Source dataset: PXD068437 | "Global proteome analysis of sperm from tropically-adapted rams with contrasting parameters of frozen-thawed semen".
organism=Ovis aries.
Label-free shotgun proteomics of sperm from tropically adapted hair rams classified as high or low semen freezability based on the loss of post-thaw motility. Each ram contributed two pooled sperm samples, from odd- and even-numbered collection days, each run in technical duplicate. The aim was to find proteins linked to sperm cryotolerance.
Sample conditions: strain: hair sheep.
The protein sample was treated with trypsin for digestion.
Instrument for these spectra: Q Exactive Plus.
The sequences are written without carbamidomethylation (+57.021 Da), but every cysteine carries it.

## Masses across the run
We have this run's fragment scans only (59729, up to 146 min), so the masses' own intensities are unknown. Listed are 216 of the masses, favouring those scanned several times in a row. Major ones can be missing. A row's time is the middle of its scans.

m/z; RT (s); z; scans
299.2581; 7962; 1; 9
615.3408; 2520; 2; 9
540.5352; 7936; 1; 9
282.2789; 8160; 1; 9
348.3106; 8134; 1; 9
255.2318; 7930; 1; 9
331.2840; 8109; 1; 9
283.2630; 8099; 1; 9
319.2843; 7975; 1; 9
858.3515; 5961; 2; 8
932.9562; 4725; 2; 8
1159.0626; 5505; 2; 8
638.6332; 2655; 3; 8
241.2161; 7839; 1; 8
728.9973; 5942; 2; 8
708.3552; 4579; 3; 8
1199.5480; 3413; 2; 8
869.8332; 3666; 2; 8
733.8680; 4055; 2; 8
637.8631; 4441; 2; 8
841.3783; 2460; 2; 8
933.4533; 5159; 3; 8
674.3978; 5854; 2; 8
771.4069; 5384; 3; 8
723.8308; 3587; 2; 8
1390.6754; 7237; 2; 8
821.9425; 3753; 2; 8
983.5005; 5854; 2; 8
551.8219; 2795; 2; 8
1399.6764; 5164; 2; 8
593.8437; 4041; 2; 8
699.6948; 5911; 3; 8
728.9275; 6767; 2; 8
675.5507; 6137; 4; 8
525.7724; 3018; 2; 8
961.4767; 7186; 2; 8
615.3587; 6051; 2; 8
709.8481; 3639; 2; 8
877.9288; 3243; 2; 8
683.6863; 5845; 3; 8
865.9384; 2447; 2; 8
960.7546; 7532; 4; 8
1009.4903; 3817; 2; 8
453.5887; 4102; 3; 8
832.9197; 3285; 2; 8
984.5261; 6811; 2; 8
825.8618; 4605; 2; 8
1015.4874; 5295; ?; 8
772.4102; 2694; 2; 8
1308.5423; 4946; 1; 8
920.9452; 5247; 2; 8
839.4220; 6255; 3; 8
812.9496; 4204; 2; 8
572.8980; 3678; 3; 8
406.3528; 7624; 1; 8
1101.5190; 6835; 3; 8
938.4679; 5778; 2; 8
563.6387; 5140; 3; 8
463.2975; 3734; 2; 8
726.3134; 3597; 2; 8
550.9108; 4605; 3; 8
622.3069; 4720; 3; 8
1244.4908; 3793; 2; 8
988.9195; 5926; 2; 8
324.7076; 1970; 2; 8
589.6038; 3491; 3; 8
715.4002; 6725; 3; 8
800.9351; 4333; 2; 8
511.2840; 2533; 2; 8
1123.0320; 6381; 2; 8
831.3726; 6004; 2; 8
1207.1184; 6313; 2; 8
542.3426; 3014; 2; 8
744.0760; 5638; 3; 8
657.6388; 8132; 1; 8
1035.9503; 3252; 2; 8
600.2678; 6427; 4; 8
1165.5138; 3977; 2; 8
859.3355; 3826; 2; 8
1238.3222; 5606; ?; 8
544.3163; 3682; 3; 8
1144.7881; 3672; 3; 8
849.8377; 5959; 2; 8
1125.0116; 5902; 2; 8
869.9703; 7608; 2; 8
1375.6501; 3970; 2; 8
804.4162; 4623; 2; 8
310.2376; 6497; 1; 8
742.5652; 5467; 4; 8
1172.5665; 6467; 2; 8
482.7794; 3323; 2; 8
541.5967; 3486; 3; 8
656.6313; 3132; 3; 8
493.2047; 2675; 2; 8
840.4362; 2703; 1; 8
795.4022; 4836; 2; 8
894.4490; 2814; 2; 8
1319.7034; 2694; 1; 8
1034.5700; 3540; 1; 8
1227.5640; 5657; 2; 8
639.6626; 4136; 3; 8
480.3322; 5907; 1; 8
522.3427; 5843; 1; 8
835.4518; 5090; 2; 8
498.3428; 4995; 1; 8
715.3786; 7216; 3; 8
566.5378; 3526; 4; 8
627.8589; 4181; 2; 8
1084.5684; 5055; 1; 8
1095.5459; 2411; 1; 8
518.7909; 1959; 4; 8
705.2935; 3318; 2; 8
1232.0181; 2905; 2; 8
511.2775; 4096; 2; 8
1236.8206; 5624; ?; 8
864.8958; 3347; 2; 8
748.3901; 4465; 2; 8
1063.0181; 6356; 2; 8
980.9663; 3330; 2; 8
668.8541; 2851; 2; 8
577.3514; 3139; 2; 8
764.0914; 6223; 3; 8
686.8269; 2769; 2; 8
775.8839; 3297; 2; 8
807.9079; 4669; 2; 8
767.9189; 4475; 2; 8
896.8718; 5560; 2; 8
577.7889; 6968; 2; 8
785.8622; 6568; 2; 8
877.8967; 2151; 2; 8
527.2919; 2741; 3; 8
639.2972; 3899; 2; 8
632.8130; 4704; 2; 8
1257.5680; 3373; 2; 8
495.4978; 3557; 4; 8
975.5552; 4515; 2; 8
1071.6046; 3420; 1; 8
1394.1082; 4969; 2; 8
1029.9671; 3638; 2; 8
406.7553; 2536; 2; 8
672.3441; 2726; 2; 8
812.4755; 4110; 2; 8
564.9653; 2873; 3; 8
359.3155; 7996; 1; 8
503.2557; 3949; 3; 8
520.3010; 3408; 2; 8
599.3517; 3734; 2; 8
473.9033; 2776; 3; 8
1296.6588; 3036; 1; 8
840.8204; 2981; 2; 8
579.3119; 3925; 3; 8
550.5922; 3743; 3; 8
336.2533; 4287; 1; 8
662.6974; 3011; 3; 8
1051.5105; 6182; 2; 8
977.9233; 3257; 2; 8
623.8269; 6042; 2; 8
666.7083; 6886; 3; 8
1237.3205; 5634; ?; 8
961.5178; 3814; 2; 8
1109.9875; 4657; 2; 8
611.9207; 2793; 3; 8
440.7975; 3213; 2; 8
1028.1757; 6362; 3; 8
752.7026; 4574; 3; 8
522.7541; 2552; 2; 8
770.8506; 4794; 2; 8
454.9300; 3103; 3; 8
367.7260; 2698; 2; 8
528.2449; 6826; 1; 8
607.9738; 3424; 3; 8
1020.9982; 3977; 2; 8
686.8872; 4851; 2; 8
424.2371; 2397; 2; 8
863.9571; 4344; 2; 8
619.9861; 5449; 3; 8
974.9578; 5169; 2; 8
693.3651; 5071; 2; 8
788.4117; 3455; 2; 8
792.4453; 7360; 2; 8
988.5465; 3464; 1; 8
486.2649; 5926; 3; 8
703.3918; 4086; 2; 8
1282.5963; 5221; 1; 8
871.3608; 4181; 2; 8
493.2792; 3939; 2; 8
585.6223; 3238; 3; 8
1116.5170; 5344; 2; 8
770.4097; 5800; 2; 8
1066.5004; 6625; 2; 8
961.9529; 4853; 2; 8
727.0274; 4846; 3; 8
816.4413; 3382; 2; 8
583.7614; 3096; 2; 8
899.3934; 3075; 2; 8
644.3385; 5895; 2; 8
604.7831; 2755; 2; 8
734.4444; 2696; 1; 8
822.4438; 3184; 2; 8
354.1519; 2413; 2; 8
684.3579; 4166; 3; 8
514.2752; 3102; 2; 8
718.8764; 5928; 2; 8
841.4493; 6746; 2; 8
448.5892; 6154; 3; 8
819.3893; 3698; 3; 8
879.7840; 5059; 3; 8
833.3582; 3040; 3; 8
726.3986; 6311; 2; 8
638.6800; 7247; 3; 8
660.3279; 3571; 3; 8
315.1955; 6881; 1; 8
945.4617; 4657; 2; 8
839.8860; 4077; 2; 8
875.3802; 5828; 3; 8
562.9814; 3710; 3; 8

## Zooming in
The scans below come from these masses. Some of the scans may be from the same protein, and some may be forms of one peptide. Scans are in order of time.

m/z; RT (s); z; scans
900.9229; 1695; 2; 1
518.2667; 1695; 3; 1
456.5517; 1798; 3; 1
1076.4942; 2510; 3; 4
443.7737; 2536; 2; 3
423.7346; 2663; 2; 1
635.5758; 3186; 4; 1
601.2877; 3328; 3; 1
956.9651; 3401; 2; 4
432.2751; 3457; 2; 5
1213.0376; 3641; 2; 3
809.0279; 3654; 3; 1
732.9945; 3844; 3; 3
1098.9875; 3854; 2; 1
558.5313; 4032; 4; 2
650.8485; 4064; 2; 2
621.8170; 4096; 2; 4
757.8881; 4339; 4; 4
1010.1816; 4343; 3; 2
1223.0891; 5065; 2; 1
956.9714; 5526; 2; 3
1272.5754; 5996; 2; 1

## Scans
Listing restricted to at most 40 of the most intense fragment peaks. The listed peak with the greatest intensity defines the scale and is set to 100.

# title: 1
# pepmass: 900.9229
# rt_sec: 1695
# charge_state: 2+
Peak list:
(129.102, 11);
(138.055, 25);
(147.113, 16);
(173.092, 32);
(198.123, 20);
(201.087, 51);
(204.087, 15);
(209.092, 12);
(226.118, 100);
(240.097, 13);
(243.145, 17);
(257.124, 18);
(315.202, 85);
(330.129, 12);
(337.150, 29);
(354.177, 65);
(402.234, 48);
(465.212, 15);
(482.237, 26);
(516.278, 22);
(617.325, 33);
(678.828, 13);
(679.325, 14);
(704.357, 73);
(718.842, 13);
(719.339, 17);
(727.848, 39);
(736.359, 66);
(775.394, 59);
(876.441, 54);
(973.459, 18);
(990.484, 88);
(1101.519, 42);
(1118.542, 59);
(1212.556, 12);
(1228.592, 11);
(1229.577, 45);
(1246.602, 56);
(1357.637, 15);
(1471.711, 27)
Peptide call: AEEPQQQNTASTNSPAK (99%)
Marked peaks:
147.113: y1
315.202: y3
402.234: y4
516.278: y5
617.325: y6
704.357: y7
775.394: y8
876.441: y9
990.484: y10
1118.542: y11
1246.602: y12
1471.711: y14
736.359: y14 2+
201.087: b2
330.129: b3
129.102: y1-H2O
973.459: y10-NH3
1101.519: y11-NH3
1228.592: y12-H2O
1229.577: y12-NH3
1357.637: y13-NH3
678.828: y13-H2O 2+
679.325: y13-NH3 2+
727.848: y14-NH3 2+
173.092: a2
198.123: internal PQ-CO
226.118: internal PQ
257.124: internal QQ
354.177: internal PQQ
482.237: internal PQQQ

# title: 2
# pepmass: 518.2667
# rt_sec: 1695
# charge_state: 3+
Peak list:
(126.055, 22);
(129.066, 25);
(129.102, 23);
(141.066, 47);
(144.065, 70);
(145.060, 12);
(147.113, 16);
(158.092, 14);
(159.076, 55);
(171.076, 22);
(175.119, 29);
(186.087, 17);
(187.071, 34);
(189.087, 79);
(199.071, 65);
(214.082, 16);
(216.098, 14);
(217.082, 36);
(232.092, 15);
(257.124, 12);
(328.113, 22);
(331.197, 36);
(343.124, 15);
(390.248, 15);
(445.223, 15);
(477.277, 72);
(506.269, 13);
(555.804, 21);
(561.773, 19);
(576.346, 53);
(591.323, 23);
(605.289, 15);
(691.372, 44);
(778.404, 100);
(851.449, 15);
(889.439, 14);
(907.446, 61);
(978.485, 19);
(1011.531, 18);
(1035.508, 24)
Peptide call: GENAAVNQRPANPSK (90%)
Marked peaks:
147.113: y1
331.197: y3
1011.531: y9
506.269: y9 2+
555.804: y10 2+
591.323: y11 2+
187.071: b2
129.102: y1-H2O
159.076: a2
Likely interfering peptide: DTESSGAESDVSSKR/3 at m/z 518.90, with y1 175.119, b2 217.082, y3 390.248, y4 477.277, y5 576.346, y6 691.372, y7 778.404, y8 907.446, y9 978.485, y10 1035.508

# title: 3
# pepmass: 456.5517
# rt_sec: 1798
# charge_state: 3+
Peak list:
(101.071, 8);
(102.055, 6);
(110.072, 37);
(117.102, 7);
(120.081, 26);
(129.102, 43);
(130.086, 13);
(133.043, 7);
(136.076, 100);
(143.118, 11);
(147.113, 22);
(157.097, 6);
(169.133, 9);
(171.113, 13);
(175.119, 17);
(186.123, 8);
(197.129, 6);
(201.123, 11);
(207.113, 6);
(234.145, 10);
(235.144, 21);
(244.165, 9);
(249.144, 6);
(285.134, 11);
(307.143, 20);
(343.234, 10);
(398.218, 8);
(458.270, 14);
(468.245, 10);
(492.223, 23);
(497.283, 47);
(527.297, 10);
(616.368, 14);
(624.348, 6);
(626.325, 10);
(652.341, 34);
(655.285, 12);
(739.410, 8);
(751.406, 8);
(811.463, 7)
Peptide call: IFHESVYGQCK (85%)
Marked peaks:
147.113: y1
307.143: y2
492.223: y4
655.285: y5
398.218: b3
129.102: y1-H2O
130.086: y1-NH3
101.071: immonium Q
102.055: immonium E
110.072: immonium H
120.081: immonium F
133.043: immonium C(cam)
136.076: immonium Y

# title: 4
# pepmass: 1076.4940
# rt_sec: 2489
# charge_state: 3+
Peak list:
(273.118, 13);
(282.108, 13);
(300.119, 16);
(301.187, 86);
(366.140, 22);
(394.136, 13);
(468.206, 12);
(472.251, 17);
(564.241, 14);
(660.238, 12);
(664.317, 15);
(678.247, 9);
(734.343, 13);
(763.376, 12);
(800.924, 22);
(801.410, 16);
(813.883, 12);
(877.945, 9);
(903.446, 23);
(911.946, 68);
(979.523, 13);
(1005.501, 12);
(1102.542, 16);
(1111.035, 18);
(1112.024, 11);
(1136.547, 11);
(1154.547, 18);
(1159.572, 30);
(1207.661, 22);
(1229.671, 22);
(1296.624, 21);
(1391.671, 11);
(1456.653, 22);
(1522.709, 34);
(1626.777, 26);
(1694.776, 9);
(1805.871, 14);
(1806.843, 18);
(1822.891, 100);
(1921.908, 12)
Peptide call: SQGSSCALESPDSVPVGICHGSLSQSQGNPGK (90%)
Marked peaks:
301.187: y3
472.251: y5
1102.542: y11
1159.572: y12
1296.624: y13
1456.653: y14
1626.777: y16
813.883: y16 2+
1822.891: y18
911.946: y18 2+
1111.035: y22 2+
1154.547: y23 2+
273.118: b3
678.247: b7
1805.871: y18-NH3
660.238: b7-H2O
282.108: internal SPD-H2O
300.119: internal SPD

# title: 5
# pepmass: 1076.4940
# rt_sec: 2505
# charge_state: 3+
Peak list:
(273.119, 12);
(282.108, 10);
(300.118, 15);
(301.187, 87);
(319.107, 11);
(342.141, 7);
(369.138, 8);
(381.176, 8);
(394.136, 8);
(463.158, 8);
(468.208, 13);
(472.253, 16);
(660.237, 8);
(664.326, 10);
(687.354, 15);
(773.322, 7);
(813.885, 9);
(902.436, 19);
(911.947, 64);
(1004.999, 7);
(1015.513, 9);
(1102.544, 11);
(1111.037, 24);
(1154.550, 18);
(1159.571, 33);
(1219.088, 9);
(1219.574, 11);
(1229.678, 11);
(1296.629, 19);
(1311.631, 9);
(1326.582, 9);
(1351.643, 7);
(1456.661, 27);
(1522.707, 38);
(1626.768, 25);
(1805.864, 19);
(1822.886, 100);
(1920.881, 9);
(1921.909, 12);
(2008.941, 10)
The same precursor as scan 4 and at about the same time. Shared peaks include scan 4's y13, y14, y16, y16 2+, y18, y18 2+, y22 2+ and y23 2+.
Peptide call: SQGSSCALESPDSVPVGICHGSLSQSQGNPGK (99%)
Marked peaks:
301.187: y3
472.253: y5
902.436: y9
1015.513: y10
1102.544: y11
1159.571: y12
1296.629: y13
1456.661: y14
1626.768: y16
813.885: y16 2+
1822.886: y18
911.947: y18 2+
1004.999: y20 2+
1111.037: y22 2+
1154.550: y23 2+
1219.088: y24 2+
273.119: b3
1805.864: y18-NH3
342.141: b4-H2O
660.237: b7-H2O
773.322: b8-H2O
282.108: internal SPD-H2O
300.118: internal SPD
319.107: internal SCA
664.326: internal PVGICH

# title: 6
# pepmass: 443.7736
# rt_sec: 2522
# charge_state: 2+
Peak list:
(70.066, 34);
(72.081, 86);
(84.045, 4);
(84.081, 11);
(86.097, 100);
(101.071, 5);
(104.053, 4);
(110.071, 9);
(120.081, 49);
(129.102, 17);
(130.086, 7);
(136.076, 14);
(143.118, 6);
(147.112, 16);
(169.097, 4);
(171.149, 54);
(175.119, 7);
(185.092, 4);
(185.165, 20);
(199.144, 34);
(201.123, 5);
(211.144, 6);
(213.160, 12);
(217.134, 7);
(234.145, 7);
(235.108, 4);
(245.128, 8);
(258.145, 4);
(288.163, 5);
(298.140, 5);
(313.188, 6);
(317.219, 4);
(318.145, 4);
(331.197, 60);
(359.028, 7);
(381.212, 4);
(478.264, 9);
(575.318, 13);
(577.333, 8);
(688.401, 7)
Peptide call: VVLPFPSK (99%)
Marked peaks:
147.112: y1
234.145: y2
331.197: y3
478.264: y4
575.318: y5
288.163: y5 2+
688.401: y6
199.144: b2
129.102: y1-H2O
130.086: y1-NH3
313.188: y3-H2O
171.149: a2
185.092: internal PS
185.165: internal VL-CO
211.144: internal LP
213.160: internal VL
217.134: internal PF-CO
245.128: internal PF
70.066: immonium P
72.081: immonium V
84.081: immonium K-NH3
86.097: immonium L/I
120.081: immonium F

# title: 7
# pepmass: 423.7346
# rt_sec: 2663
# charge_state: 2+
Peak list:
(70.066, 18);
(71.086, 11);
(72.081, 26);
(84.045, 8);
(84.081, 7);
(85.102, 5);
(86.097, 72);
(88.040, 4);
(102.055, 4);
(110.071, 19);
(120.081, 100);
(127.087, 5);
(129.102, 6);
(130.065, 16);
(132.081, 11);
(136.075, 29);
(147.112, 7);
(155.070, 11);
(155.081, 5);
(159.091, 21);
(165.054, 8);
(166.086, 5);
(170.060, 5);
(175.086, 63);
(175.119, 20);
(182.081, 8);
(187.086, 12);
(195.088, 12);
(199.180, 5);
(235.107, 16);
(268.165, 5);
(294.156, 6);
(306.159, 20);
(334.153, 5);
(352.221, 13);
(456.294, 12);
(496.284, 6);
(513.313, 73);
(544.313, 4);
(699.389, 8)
Peptide call: FWGPLAR (95%)
Marked peaks:
175.119: y1
456.294: y4
513.313: y5
699.389: y6
334.153: b2
496.284: y5-NH3
306.159: a2
127.087: internal GP-CO
155.081: internal GP
268.165: internal GPL
70.066: immonium P
86.097: immonium L/I
120.081: immonium F
159.091: immonium W

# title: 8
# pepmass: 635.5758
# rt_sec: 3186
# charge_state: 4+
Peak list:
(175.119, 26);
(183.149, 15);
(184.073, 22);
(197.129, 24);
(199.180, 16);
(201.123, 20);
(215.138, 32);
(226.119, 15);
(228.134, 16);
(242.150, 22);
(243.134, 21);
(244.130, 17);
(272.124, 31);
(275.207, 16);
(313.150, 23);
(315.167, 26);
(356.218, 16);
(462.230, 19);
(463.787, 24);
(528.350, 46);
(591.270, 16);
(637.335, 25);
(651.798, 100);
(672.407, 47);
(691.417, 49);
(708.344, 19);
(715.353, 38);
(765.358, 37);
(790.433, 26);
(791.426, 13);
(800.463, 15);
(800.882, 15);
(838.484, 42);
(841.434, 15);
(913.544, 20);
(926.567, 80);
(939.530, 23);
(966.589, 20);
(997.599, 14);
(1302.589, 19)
Peptide call: (pyro)-QLTLQHHMGSADLNATFYGPVKK (90%)
Marked peaks:
275.207: y2
528.350: y5
691.417: y6
838.484: y7
939.530: y8
841.434: b7
1302.589: b12
651.798: b12 2+
708.344: b13 2+
765.358: b14 2+
800.882: b15 2+
197.129: a2

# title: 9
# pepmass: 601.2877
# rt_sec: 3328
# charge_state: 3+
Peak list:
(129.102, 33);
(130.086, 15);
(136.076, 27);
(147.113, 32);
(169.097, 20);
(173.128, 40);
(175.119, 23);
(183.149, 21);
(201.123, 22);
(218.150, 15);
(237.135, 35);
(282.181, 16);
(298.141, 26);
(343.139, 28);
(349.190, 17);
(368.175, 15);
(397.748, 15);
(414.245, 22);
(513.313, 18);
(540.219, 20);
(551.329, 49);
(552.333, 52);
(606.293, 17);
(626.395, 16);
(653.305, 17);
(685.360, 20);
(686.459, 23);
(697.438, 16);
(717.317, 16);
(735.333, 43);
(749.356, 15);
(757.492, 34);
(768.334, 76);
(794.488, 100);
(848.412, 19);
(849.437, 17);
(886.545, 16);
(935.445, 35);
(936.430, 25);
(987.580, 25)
Peptide call: VHMGDLDVSLEQEMAK (99%)
Marked peaks:
147.113: y1
218.150: y2
349.190: y3
606.293: y5
735.333: y6
848.412: y7
935.445: y8
237.135: b2
368.175: b3
540.219: b5
653.305: b6
768.334: b7
129.102: y1-H2O
130.086: y1-NH3
201.123: y2-NH3
717.317: y6-H2O
936.430: b9-H2O

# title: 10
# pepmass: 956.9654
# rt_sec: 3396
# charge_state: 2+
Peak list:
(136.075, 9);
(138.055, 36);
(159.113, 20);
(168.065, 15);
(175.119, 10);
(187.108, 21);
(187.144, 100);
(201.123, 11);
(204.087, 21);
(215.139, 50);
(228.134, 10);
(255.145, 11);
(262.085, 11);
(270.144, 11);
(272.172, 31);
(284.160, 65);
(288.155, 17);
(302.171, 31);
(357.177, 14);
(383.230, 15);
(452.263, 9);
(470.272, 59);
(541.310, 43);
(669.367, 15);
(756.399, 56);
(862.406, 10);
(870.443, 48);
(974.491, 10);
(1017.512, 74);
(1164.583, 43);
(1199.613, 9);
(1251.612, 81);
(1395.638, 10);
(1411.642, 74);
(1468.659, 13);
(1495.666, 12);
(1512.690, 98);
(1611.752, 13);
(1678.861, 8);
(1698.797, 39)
Peptide call: TISVTCSFFNSQAPTPR (99%)
Marked peaks:
175.119: y1
272.172: y2
470.272: y4
541.310: y5
669.367: y6
756.399: y7
870.443: y8
1017.512: y9
1164.583: y10
1251.612: y11
1411.642: y12
1512.690: y13
1611.752: y14
1698.797: y15
215.139: b2
302.171: b3
255.145: y2-NH3
452.263: y4-H2O
1495.666: y13-NH3
284.160: b3-H2O
383.230: b4-H2O
187.144: a2
159.113: internal SV-CO
187.108: internal SV
201.123: internal IS
262.085: internal TC
270.144: internal APT
288.155: internal SVT

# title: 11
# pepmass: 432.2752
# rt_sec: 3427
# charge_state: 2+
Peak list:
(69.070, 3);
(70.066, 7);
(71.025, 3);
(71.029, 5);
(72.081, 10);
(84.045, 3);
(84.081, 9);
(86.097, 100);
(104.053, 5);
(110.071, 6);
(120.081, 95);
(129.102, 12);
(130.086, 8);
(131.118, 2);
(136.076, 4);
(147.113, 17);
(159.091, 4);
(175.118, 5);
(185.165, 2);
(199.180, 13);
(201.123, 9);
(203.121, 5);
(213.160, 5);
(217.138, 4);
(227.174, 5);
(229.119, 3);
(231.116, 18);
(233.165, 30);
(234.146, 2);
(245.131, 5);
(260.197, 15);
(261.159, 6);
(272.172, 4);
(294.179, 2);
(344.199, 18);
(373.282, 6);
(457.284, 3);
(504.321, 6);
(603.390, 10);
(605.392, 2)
Peptide call: FLVMIIK (99%)
Marked peaks:
147.113: y1
260.197: y2
373.282: y3
504.321: y4
603.390: y5
261.159: b2
129.102: y1-H2O
130.086: y1-NH3
233.165: a2
185.165: internal LV-CO
199.180: internal II-CO
203.121: internal VM-CO
213.160: internal LV
217.138: internal MI-CO
227.174: internal II
231.116: internal VM
245.131: internal MI
344.199: internal LVM
457.284: internal LVMI
72.081: immonium V
84.081: immonium K-NH3
86.097: immonium L/I
104.053: immonium M
120.081: immonium F

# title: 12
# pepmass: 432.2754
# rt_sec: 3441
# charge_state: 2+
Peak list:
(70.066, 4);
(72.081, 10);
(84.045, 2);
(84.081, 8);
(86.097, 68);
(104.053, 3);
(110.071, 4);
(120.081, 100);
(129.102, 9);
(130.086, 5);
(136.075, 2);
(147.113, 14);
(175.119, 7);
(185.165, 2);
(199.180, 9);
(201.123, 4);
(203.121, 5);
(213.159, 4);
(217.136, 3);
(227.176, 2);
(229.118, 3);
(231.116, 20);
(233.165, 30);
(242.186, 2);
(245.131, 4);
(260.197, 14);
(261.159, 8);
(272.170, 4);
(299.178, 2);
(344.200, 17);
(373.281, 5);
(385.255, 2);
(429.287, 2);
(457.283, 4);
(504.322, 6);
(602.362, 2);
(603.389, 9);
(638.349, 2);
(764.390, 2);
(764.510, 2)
Same precursor as scan 11 and at about the same time. Recurring here: scan 11's b2, y1, y2, y3, y4 and y5.
Peptide call: FLVMIIK (99%)
Marked peaks:
147.113: y1
260.197: y2
373.281: y3
504.322: y4
603.389: y5
261.159: b2
129.102: y1-H2O
130.086: y1-NH3
242.186: y2-H2O
233.165: a2
185.165: internal LV-CO
199.180: internal II-CO
203.121: internal VM-CO
213.159: internal LV
217.136: internal MI-CO
227.176: internal II
231.116: internal VM
245.131: internal MI
344.200: internal LVM
457.283: internal LVMI
72.081: immonium V
84.081: immonium K-NH3
86.097: immonium L/I
104.053: immonium M
120.081: immonium F

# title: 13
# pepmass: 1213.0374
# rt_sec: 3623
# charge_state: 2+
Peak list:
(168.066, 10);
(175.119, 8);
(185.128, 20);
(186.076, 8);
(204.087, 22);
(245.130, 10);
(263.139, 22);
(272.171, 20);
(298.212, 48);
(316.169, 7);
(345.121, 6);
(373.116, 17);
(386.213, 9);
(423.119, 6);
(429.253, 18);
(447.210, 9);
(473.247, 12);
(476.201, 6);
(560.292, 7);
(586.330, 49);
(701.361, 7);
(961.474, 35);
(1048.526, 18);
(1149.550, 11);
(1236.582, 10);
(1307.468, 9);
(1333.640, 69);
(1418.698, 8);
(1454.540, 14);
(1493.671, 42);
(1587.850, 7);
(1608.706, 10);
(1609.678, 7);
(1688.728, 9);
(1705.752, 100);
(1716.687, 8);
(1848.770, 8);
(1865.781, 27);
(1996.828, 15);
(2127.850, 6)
Peptide call: AIIMMCPDCPSTSPYDLSNPR (99%)
Marked peaks:
175.119: y1
272.171: y2
386.213: y3
473.247: y4
586.330: y5
701.361: y6
961.474: y8
1149.550: y10
1236.582: y11
1333.640: y12
1493.671: y13
1608.706: y14
1705.752: y15
1865.781: y16
1996.828: y17
2127.850: y18
185.128: b2
298.212: b3
429.253: b4
560.292: b5
1688.728: y15-NH3
1848.770: y16-NH3
245.130: internal IM
345.121: internal CPS
373.116: internal CPD
423.119: internal MMC

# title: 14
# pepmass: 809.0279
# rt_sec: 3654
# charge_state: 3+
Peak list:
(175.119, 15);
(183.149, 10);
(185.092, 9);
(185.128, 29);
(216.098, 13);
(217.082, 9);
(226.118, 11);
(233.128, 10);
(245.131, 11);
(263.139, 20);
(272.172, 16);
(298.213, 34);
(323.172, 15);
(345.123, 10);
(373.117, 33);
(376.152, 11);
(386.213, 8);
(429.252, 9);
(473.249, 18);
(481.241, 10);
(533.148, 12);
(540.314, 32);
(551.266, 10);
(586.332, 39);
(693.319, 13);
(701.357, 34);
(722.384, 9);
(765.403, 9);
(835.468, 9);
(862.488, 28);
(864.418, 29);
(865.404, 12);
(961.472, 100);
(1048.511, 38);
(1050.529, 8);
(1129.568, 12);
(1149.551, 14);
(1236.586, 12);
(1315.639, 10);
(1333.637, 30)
The same neutral mass as scan 13, at another charge. The peaks in common include scan 13's y3, y4, y5, y6, y8, y10, y11 and y12.
Peptide call: AIIMMCPDCPSTSPYDLSNPR (99%)
Marked peaks:
175.119: y1
272.172: y2
386.213: y3
473.249: y4
586.332: y5
701.357: y6
864.418: y7
961.472: y8
481.241: y8 2+
1048.511: y9
1149.551: y10
1236.586: y11
1333.637: y12
185.128: b2
298.213: b3
429.252: b4
1315.639: y12-H2O
185.092: internal PS
245.131: internal IM
345.123: internal CPS
373.117: internal CPD
376.152: internal PYD
533.148: internal CPDC

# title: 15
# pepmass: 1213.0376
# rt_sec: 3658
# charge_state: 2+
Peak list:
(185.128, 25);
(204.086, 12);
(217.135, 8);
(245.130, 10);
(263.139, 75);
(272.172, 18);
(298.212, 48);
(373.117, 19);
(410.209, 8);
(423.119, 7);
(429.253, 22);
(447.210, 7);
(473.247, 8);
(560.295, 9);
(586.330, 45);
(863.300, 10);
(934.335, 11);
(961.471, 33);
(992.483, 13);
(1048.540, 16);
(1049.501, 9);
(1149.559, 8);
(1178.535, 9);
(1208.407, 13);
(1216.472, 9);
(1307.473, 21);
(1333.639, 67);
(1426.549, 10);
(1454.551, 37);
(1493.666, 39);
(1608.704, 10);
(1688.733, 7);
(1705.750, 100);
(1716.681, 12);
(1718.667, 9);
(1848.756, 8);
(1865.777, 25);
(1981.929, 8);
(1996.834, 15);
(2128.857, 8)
Same precursor as scan 13. The peaks in common include that scan's y8, y10, y12, y13, y14, y15, y16 and y17.
Peptide call: AIIMMCPDCPSTSPYDLSNPR (99%)
Marked peaks:
272.172: y2
473.247: y4
586.330: y5
961.471: y8
1149.559: y10
1333.639: y12
1493.666: y13
1608.704: y14
1705.750: y15
1865.777: y16
1996.834: y17
185.128: b2
298.212: b3
429.253: b4
560.295: b5
1688.733: y15-NH3
1848.756: y16-NH3
245.130: internal IM
373.117: internal CPD
423.119: internal MMC

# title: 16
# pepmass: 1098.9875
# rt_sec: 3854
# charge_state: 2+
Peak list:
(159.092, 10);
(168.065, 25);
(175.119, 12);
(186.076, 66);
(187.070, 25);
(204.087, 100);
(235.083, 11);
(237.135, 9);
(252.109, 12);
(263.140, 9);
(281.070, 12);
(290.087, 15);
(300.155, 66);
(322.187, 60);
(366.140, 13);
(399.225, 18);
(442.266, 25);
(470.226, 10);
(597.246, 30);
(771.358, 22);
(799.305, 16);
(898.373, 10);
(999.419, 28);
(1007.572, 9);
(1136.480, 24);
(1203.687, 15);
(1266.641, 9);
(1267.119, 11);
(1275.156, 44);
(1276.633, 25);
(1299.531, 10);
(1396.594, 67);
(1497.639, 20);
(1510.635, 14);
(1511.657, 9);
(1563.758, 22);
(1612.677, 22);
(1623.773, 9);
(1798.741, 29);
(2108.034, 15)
Peptide call: DALVWDTPYHTVSDCDFR (99%)
Marked peaks:
175.119: y1
322.187: y2
597.246: y4
799.305: y6
898.373: y7
999.419: y8
1136.480: y9
1299.531: y10
1396.594: y11
1497.639: y12
1612.677: y13
1798.741: y14
187.070: b2
300.155: b3
399.225: b4
159.092: immonium W

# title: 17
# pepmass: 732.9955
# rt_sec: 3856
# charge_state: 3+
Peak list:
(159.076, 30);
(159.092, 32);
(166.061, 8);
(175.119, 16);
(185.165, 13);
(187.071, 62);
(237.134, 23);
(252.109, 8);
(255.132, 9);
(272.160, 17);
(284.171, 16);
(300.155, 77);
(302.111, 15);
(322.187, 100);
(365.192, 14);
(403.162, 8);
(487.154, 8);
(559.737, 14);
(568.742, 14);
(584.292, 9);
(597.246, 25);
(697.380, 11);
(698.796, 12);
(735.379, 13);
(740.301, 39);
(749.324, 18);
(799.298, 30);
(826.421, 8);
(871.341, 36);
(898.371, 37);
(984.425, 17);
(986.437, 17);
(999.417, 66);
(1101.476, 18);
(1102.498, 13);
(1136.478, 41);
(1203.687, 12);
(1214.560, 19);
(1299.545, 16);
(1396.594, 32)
The same neutral mass as scan 16, at another charge and at about the same time. Recurring here: that scan's y2, y4, y6, y7, y8, y9, y10 and y11.
Peptide call: DALVWDTPYHTVSDCDFR (99%)
Marked peaks:
175.119: y1
322.187: y2
597.246: y4
799.298: y6
898.371: y7
999.417: y8
1136.478: y9
568.742: y9 2+
1299.545: y10
1396.594: y11
698.796: y11 2+
749.324: y12 2+
187.071: b2
300.155: b3
559.737: y9-H2O 2+
159.076: a2
272.160: a3
302.111: internal WD
403.162: internal WDT
159.092: immonium W
Likely interfering peptide: VHQMEDMILDCELNWHK/3 at m/z 733.33, with b2 237.134, y2 284.171, b3 365.192, y4 584.292, y5 697.380, b6 740.301, y6 826.421, b7 871.341, b8 984.425, y8 1101.476, y9 1214.560

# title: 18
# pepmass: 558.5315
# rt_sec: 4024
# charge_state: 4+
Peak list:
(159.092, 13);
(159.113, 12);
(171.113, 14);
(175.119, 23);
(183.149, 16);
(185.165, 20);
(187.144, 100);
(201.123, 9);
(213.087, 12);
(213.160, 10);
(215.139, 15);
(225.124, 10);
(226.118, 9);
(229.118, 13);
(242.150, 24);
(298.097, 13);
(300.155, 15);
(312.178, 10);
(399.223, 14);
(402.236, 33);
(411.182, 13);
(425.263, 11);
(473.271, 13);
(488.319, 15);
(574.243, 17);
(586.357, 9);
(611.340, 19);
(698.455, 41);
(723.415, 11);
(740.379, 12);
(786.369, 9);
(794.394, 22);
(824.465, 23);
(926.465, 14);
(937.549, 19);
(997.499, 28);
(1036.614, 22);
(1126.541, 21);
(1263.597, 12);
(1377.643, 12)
Peptide call: TLGSVGEPINHEAWEWLHR (99%)
Marked peaks:
175.119: y1
312.178: y2
425.263: y3
611.340: y4
740.379: y5
926.465: y6
997.499: y7
1126.541: y8
1263.597: y9
1377.643: y10
794.394: y12 2+
215.139: b2
187.144: a2
171.113: internal LG
159.092: immonium W
Likely interfering peptide: LQAVEVVITHLAPGTK/3 at m/z 559.33, with b2 242.150, y4 402.236, y5 473.271, y6 586.357, y7 723.415, y8 824.465, y9 937.549, y10 1036.614

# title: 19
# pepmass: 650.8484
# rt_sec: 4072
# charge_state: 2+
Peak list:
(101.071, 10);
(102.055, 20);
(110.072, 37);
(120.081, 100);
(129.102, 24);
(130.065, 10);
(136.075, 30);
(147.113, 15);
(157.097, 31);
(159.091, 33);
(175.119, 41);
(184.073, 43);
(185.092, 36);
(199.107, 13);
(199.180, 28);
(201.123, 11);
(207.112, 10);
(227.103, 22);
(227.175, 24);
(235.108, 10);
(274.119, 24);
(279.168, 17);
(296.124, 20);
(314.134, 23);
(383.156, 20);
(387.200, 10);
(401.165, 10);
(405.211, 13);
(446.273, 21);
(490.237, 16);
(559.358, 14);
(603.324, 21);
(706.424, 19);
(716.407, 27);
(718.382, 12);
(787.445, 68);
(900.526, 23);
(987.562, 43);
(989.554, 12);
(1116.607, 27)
Peptide call: SPESIALIWER (99%)
Marked peaks:
175.119: y1
490.237: y3
603.324: y4
716.407: y5
787.445: y6
900.526: y7
987.562: y8
1116.607: y9
185.092: b2
314.134: b3
401.165: b4
296.124: b3-H2O
383.156: b4-H2O
157.097: a2
199.107: internal PE-CO
199.180: internal LI-CO
201.123: internal SI
227.103: internal PE
227.175: internal LI
102.055: immonium E
159.091: immonium W

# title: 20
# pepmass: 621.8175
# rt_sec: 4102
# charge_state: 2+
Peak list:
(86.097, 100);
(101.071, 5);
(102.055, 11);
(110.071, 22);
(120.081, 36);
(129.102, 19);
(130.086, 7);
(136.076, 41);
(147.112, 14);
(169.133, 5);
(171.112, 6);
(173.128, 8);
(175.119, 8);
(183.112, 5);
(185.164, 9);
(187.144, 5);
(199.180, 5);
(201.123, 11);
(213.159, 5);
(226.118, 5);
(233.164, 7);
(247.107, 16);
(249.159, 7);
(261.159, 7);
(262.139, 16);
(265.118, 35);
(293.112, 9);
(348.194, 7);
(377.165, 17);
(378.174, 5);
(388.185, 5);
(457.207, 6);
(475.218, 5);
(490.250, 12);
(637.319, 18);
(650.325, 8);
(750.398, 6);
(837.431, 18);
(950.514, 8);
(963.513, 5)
Peptide call: EYLSLFIDDK (99%)
Marked peaks:
147.112: y1
262.139: y2
377.165: y3
490.250: y4
637.319: y5
750.398: y6
837.431: y7
950.514: y8
293.112: b2
129.102: y1-H2O
130.086: y1-NH3
388.185: b3-H2O
475.218: b4-H2O
102.055: a1
265.118: a2
173.128: internal LS-CO
183.112: internal LS-H2O
201.123: internal LS
233.164: internal LF-CO
261.159: internal LF
86.097: immonium L/I
120.081: immonium F
136.076: immonium Y

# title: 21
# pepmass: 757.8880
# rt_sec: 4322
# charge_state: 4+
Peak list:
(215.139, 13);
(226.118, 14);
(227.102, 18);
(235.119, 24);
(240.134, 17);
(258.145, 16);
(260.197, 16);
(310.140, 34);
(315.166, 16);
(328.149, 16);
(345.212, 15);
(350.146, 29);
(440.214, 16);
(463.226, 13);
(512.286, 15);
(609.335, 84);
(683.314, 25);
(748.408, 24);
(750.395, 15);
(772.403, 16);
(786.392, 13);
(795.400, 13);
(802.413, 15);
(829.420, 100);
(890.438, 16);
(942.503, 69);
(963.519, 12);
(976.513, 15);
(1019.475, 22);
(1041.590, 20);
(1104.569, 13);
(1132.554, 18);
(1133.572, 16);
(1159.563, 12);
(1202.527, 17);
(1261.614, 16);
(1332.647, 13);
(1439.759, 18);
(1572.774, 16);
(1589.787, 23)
Peptide call: VGTAEIEDALADHPAVPETAVIGYPHDIK (90%)
Marked peaks:
260.197: y2
512.286: y4
609.335: y5
772.403: y6
829.420: y7
942.503: y8
1041.590: y9
1439.759: y13
258.145: b3
1589.787: b16
795.400: b16 2+
240.134: b3-H2O
440.214: b5-H2O
786.392: b16-H2O 2+
227.102: internal PE
235.119: internal HP
310.140: internal PET-H2O
328.149: internal PET
350.146: internal DHP

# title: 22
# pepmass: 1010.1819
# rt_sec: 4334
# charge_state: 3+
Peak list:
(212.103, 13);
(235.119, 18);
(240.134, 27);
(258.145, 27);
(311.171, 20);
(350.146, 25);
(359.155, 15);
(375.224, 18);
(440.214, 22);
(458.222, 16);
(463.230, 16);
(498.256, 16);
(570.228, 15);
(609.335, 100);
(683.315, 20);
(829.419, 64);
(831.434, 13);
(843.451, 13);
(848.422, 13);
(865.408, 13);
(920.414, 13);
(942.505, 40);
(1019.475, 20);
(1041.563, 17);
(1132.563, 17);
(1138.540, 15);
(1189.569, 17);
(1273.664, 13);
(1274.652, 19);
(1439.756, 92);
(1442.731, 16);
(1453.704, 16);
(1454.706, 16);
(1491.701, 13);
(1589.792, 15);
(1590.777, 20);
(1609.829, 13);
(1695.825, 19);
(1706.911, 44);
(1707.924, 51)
The same neutral mass as scan 21, at another charge and at about the same time. The peaks in common include scan 21's b3, b16, y5, y7, y8 and y13.
Peptide call: VGTAEIEDALADHPAVPETAVIGYPHDIK (90%)
Marked peaks:
375.224: y3
609.335: y5
829.419: y7
942.505: y8
1041.563: y9
1439.756: y13
1706.911: y16
258.145: b3
458.222: b5
1589.792: b16
240.134: b3-H2O
311.171: b4-H2O
440.214: b5-H2O
235.119: internal HP
350.146: internal DHP
359.155: internal GTAE
463.230: internal PHDI
498.256: internal PETAV
1707.924: y16 isotope

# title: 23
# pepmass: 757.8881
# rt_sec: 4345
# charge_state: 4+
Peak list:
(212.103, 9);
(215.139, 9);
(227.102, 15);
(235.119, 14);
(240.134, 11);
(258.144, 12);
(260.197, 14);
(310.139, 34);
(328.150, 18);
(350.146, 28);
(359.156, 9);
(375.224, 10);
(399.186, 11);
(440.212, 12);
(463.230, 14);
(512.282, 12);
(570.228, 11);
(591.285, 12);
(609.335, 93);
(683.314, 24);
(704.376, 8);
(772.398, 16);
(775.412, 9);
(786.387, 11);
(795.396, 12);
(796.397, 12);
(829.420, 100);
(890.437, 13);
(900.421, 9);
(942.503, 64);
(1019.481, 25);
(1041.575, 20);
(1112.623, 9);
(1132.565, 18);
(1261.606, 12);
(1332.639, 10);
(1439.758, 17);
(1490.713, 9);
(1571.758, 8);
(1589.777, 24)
Same precursor as scan 21 and at about the same time. The peaks in common include that scan's y2, y4, y5, y6, y7, y8, y9 and y13.
Peptide call: VGTAEIEDALADHPAVPETAVIGYPHDIK (90%)
Marked peaks:
260.197: y2
375.224: y3
512.282: y4
609.335: y5
772.398: y6
829.420: y7
942.503: y8
1041.575: y9
1439.758: y13
258.144: b3
1490.713: b15
1589.777: b16
795.396: b16 2+
240.134: b3-H2O
440.212: b5-H2O
1571.758: b16-H2O
786.387: b16-H2O 2+
227.102: internal PE
235.119: internal HP
310.139: internal PET-H2O
328.150: internal PET
350.146: internal DHP
359.156: internal GTAE
399.186: internal PETA
463.230: internal PHDI

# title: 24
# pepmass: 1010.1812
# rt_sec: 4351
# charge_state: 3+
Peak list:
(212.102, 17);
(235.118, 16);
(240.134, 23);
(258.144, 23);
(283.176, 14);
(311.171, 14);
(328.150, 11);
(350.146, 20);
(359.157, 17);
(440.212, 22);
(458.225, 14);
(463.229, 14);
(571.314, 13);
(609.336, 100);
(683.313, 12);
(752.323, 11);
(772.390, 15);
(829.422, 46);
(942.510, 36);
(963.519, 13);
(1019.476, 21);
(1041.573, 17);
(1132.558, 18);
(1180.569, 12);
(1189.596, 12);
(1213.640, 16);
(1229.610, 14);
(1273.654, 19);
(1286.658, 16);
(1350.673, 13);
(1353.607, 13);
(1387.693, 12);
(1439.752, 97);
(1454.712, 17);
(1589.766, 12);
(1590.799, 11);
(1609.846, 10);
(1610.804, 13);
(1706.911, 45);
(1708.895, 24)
Same neutral mass as scan 21, at another charge and at about the same time. Recurring here: scan 21's b3, b16, y5, y6, y7, y8, y9 and y13.
Peptide call: VGTAEIEDALADHPAVPETAVIGYPHDIK (90%)
Marked peaks:
609.336: y5
772.390: y6
829.422: y7
942.510: y8
1041.573: y9
1213.640: y11
1439.752: y13
1609.846: y15
1706.911: y16
1229.610: y23 2+
1350.673: y25 2+
258.144: b3
458.225: b5
571.314: b6
1589.766: b16
240.134: b3-H2O
311.171: b4-H2O
440.212: b5-H2O
235.118: internal HP
328.150: internal PET
350.146: internal DHP
359.157: internal GTAE
463.229: internal PHDI

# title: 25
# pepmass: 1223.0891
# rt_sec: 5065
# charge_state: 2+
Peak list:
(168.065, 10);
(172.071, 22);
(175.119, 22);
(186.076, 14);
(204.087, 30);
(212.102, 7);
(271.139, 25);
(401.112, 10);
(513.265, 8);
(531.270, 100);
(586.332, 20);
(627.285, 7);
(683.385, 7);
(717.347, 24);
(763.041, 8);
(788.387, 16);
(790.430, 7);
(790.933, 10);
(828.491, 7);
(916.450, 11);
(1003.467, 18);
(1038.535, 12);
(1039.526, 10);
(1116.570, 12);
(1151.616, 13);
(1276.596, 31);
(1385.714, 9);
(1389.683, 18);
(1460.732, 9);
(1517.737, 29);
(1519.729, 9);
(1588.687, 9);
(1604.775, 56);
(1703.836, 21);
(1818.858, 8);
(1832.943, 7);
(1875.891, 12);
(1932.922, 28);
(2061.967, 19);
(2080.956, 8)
Peptide call: GNVLEGGDVSGALCLSQAWPGMAR (99%)
Marked peaks:
175.119: y1
531.270: y5
717.347: y6
788.387: y7
916.450: y8
1003.467: y9
1116.570: y10
1276.596: y11
1389.683: y12
1460.732: y13
1517.737: y14
1604.775: y15
1703.836: y16
1818.858: y17
1875.891: y18
1932.922: y19
2061.967: y20
172.071: b2
271.139: b3
513.265: b5

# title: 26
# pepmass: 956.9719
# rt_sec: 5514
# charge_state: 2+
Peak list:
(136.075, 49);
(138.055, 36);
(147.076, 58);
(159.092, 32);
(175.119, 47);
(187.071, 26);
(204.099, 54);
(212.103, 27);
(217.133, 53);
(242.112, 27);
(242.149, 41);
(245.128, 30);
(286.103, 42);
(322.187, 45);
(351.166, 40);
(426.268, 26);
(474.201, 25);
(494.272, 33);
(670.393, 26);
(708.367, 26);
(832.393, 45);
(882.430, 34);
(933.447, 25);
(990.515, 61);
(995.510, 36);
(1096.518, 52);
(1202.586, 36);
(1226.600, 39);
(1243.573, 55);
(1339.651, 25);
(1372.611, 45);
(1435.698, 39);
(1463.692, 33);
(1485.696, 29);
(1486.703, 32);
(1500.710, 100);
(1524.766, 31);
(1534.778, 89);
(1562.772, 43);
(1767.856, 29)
Peptide call: none found

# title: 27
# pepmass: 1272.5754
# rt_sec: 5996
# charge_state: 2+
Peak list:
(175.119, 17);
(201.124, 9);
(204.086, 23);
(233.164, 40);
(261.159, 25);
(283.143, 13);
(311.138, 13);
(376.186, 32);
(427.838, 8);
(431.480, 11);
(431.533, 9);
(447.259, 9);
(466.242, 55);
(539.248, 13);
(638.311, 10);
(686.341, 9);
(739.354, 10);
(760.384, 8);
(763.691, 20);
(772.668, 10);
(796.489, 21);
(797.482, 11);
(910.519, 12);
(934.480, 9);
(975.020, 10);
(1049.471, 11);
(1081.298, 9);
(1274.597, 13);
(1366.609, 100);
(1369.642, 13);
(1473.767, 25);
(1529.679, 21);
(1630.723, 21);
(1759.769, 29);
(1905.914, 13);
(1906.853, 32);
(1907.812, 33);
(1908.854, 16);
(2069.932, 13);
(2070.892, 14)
Peptide call: FLDVYFETYPGYYFTGDGAYR (99%)
Marked peaks:
175.119: y1
466.242: y4
1049.471: y9
1366.609: y12
1529.679: y13
1630.723: y14
1759.769: y15
2069.932: y17
261.159: b2
376.186: b3
638.311: b5
1906.853: b15
233.164: a2
283.143: internal YF-CO
311.138: internal YF
539.248: internal VYFE

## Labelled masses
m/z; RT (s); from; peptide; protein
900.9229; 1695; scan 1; AEEPQQQNTASTNSPAK; Cystatin fetuin-B-type domain-containing protein (A0A6P3E512)
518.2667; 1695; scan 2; GENAAVNQRPANPSK; Cystatin fetuin-B-type domain-containing protein (A0A6P3E512)
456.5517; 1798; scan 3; IFHESVYGQCK; Cystatin fetuin-B-type domain-containing protein (A0A6P3E512)
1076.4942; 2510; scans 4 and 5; SQGSSCALESPDSVPVGICHGSLSQSQGNPGK; Cystatin fetuin-B-type domain-containing protein (A0A6P3E512)
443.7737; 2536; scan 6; VVLPFPSK; Cystatin fetuin-B-type domain-containing protein (A0A6P3E512)
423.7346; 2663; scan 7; FWGPLAR; ACSS1
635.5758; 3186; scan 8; (pyro)-QLTLQHHMGSADLNATFYGPVKK; Cullin-3 (A0A6P3YK38)
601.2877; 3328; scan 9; VHMGDLDVSLEQEMAK; ACSS1
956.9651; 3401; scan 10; TISVTCSFFNSQAPTPR; Cystatin fetuin-B-type domain-containing protein (A0A6P3E512)
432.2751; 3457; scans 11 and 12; FLVMIIK; CFAP20
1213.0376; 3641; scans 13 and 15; AIIMMCPDCPSTSPYDLSNPR; Cystatin fetuin-B-type domain-containing protein (A0A6P3E512)
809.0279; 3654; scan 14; AIIMMCPDCPSTSPYDLSNPR; Cystatin fetuin-B-type domain-containing protein (A0A6P3E512)
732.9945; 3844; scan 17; DALVWDTPYHTVSDCDFR; ACSS1
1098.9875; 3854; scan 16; DALVWDTPYHTVSDCDFR; ACSS1
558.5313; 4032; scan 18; TLGSVGEPINHEAWEWLHR; ACSS1
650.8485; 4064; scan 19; SPESIALIWER; ACSS1
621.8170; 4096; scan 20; EYLSLFIDDK; Cullin-3 (A0A6P3YK38)
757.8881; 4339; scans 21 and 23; VGTAEIEDALADHPAVPETAVIGYPHDIK; ACSS1
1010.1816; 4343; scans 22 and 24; VGTAEIEDALADHPAVPETAVIGYPHDIK; ACSS1
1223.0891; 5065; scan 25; GNVLEGGDVSGALCLSQAWPGMAR; ACSS1
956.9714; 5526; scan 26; no label; -
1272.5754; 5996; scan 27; FLDVYFETYPGYYFTGDGAYR; ACSS1

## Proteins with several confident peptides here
- Scans 1, 2, 3, 4, 5, 6, 10, 13, 14 and 15: 7 peptides of Cystatin fetuin-B-type domain-containing protein (JEQ12_001512, A0A6P3E512). These scans cover residues 109-119, 147-167, 220-300 and 359-366 of its 387 residues.
- Scans 7, 9, 16, 17, 18, 19, 21, 22, 23, 24, 25 and 27: 8 peptides of Acyl-CoA synthetase short chain family member 1 (ACSS1, A0AC11B6U5). These scans cover residues 58-82, 108-118, 244-259, 398-416, 487-510, 519-539 and 562-590 of its 691 residues.
- Scans 8 and 20: 2 peptides of Cullin-3 (JEQ12_009904, A0A6P3YK38). These scans cover residues 386-395 and 547-569 of its 768 residues.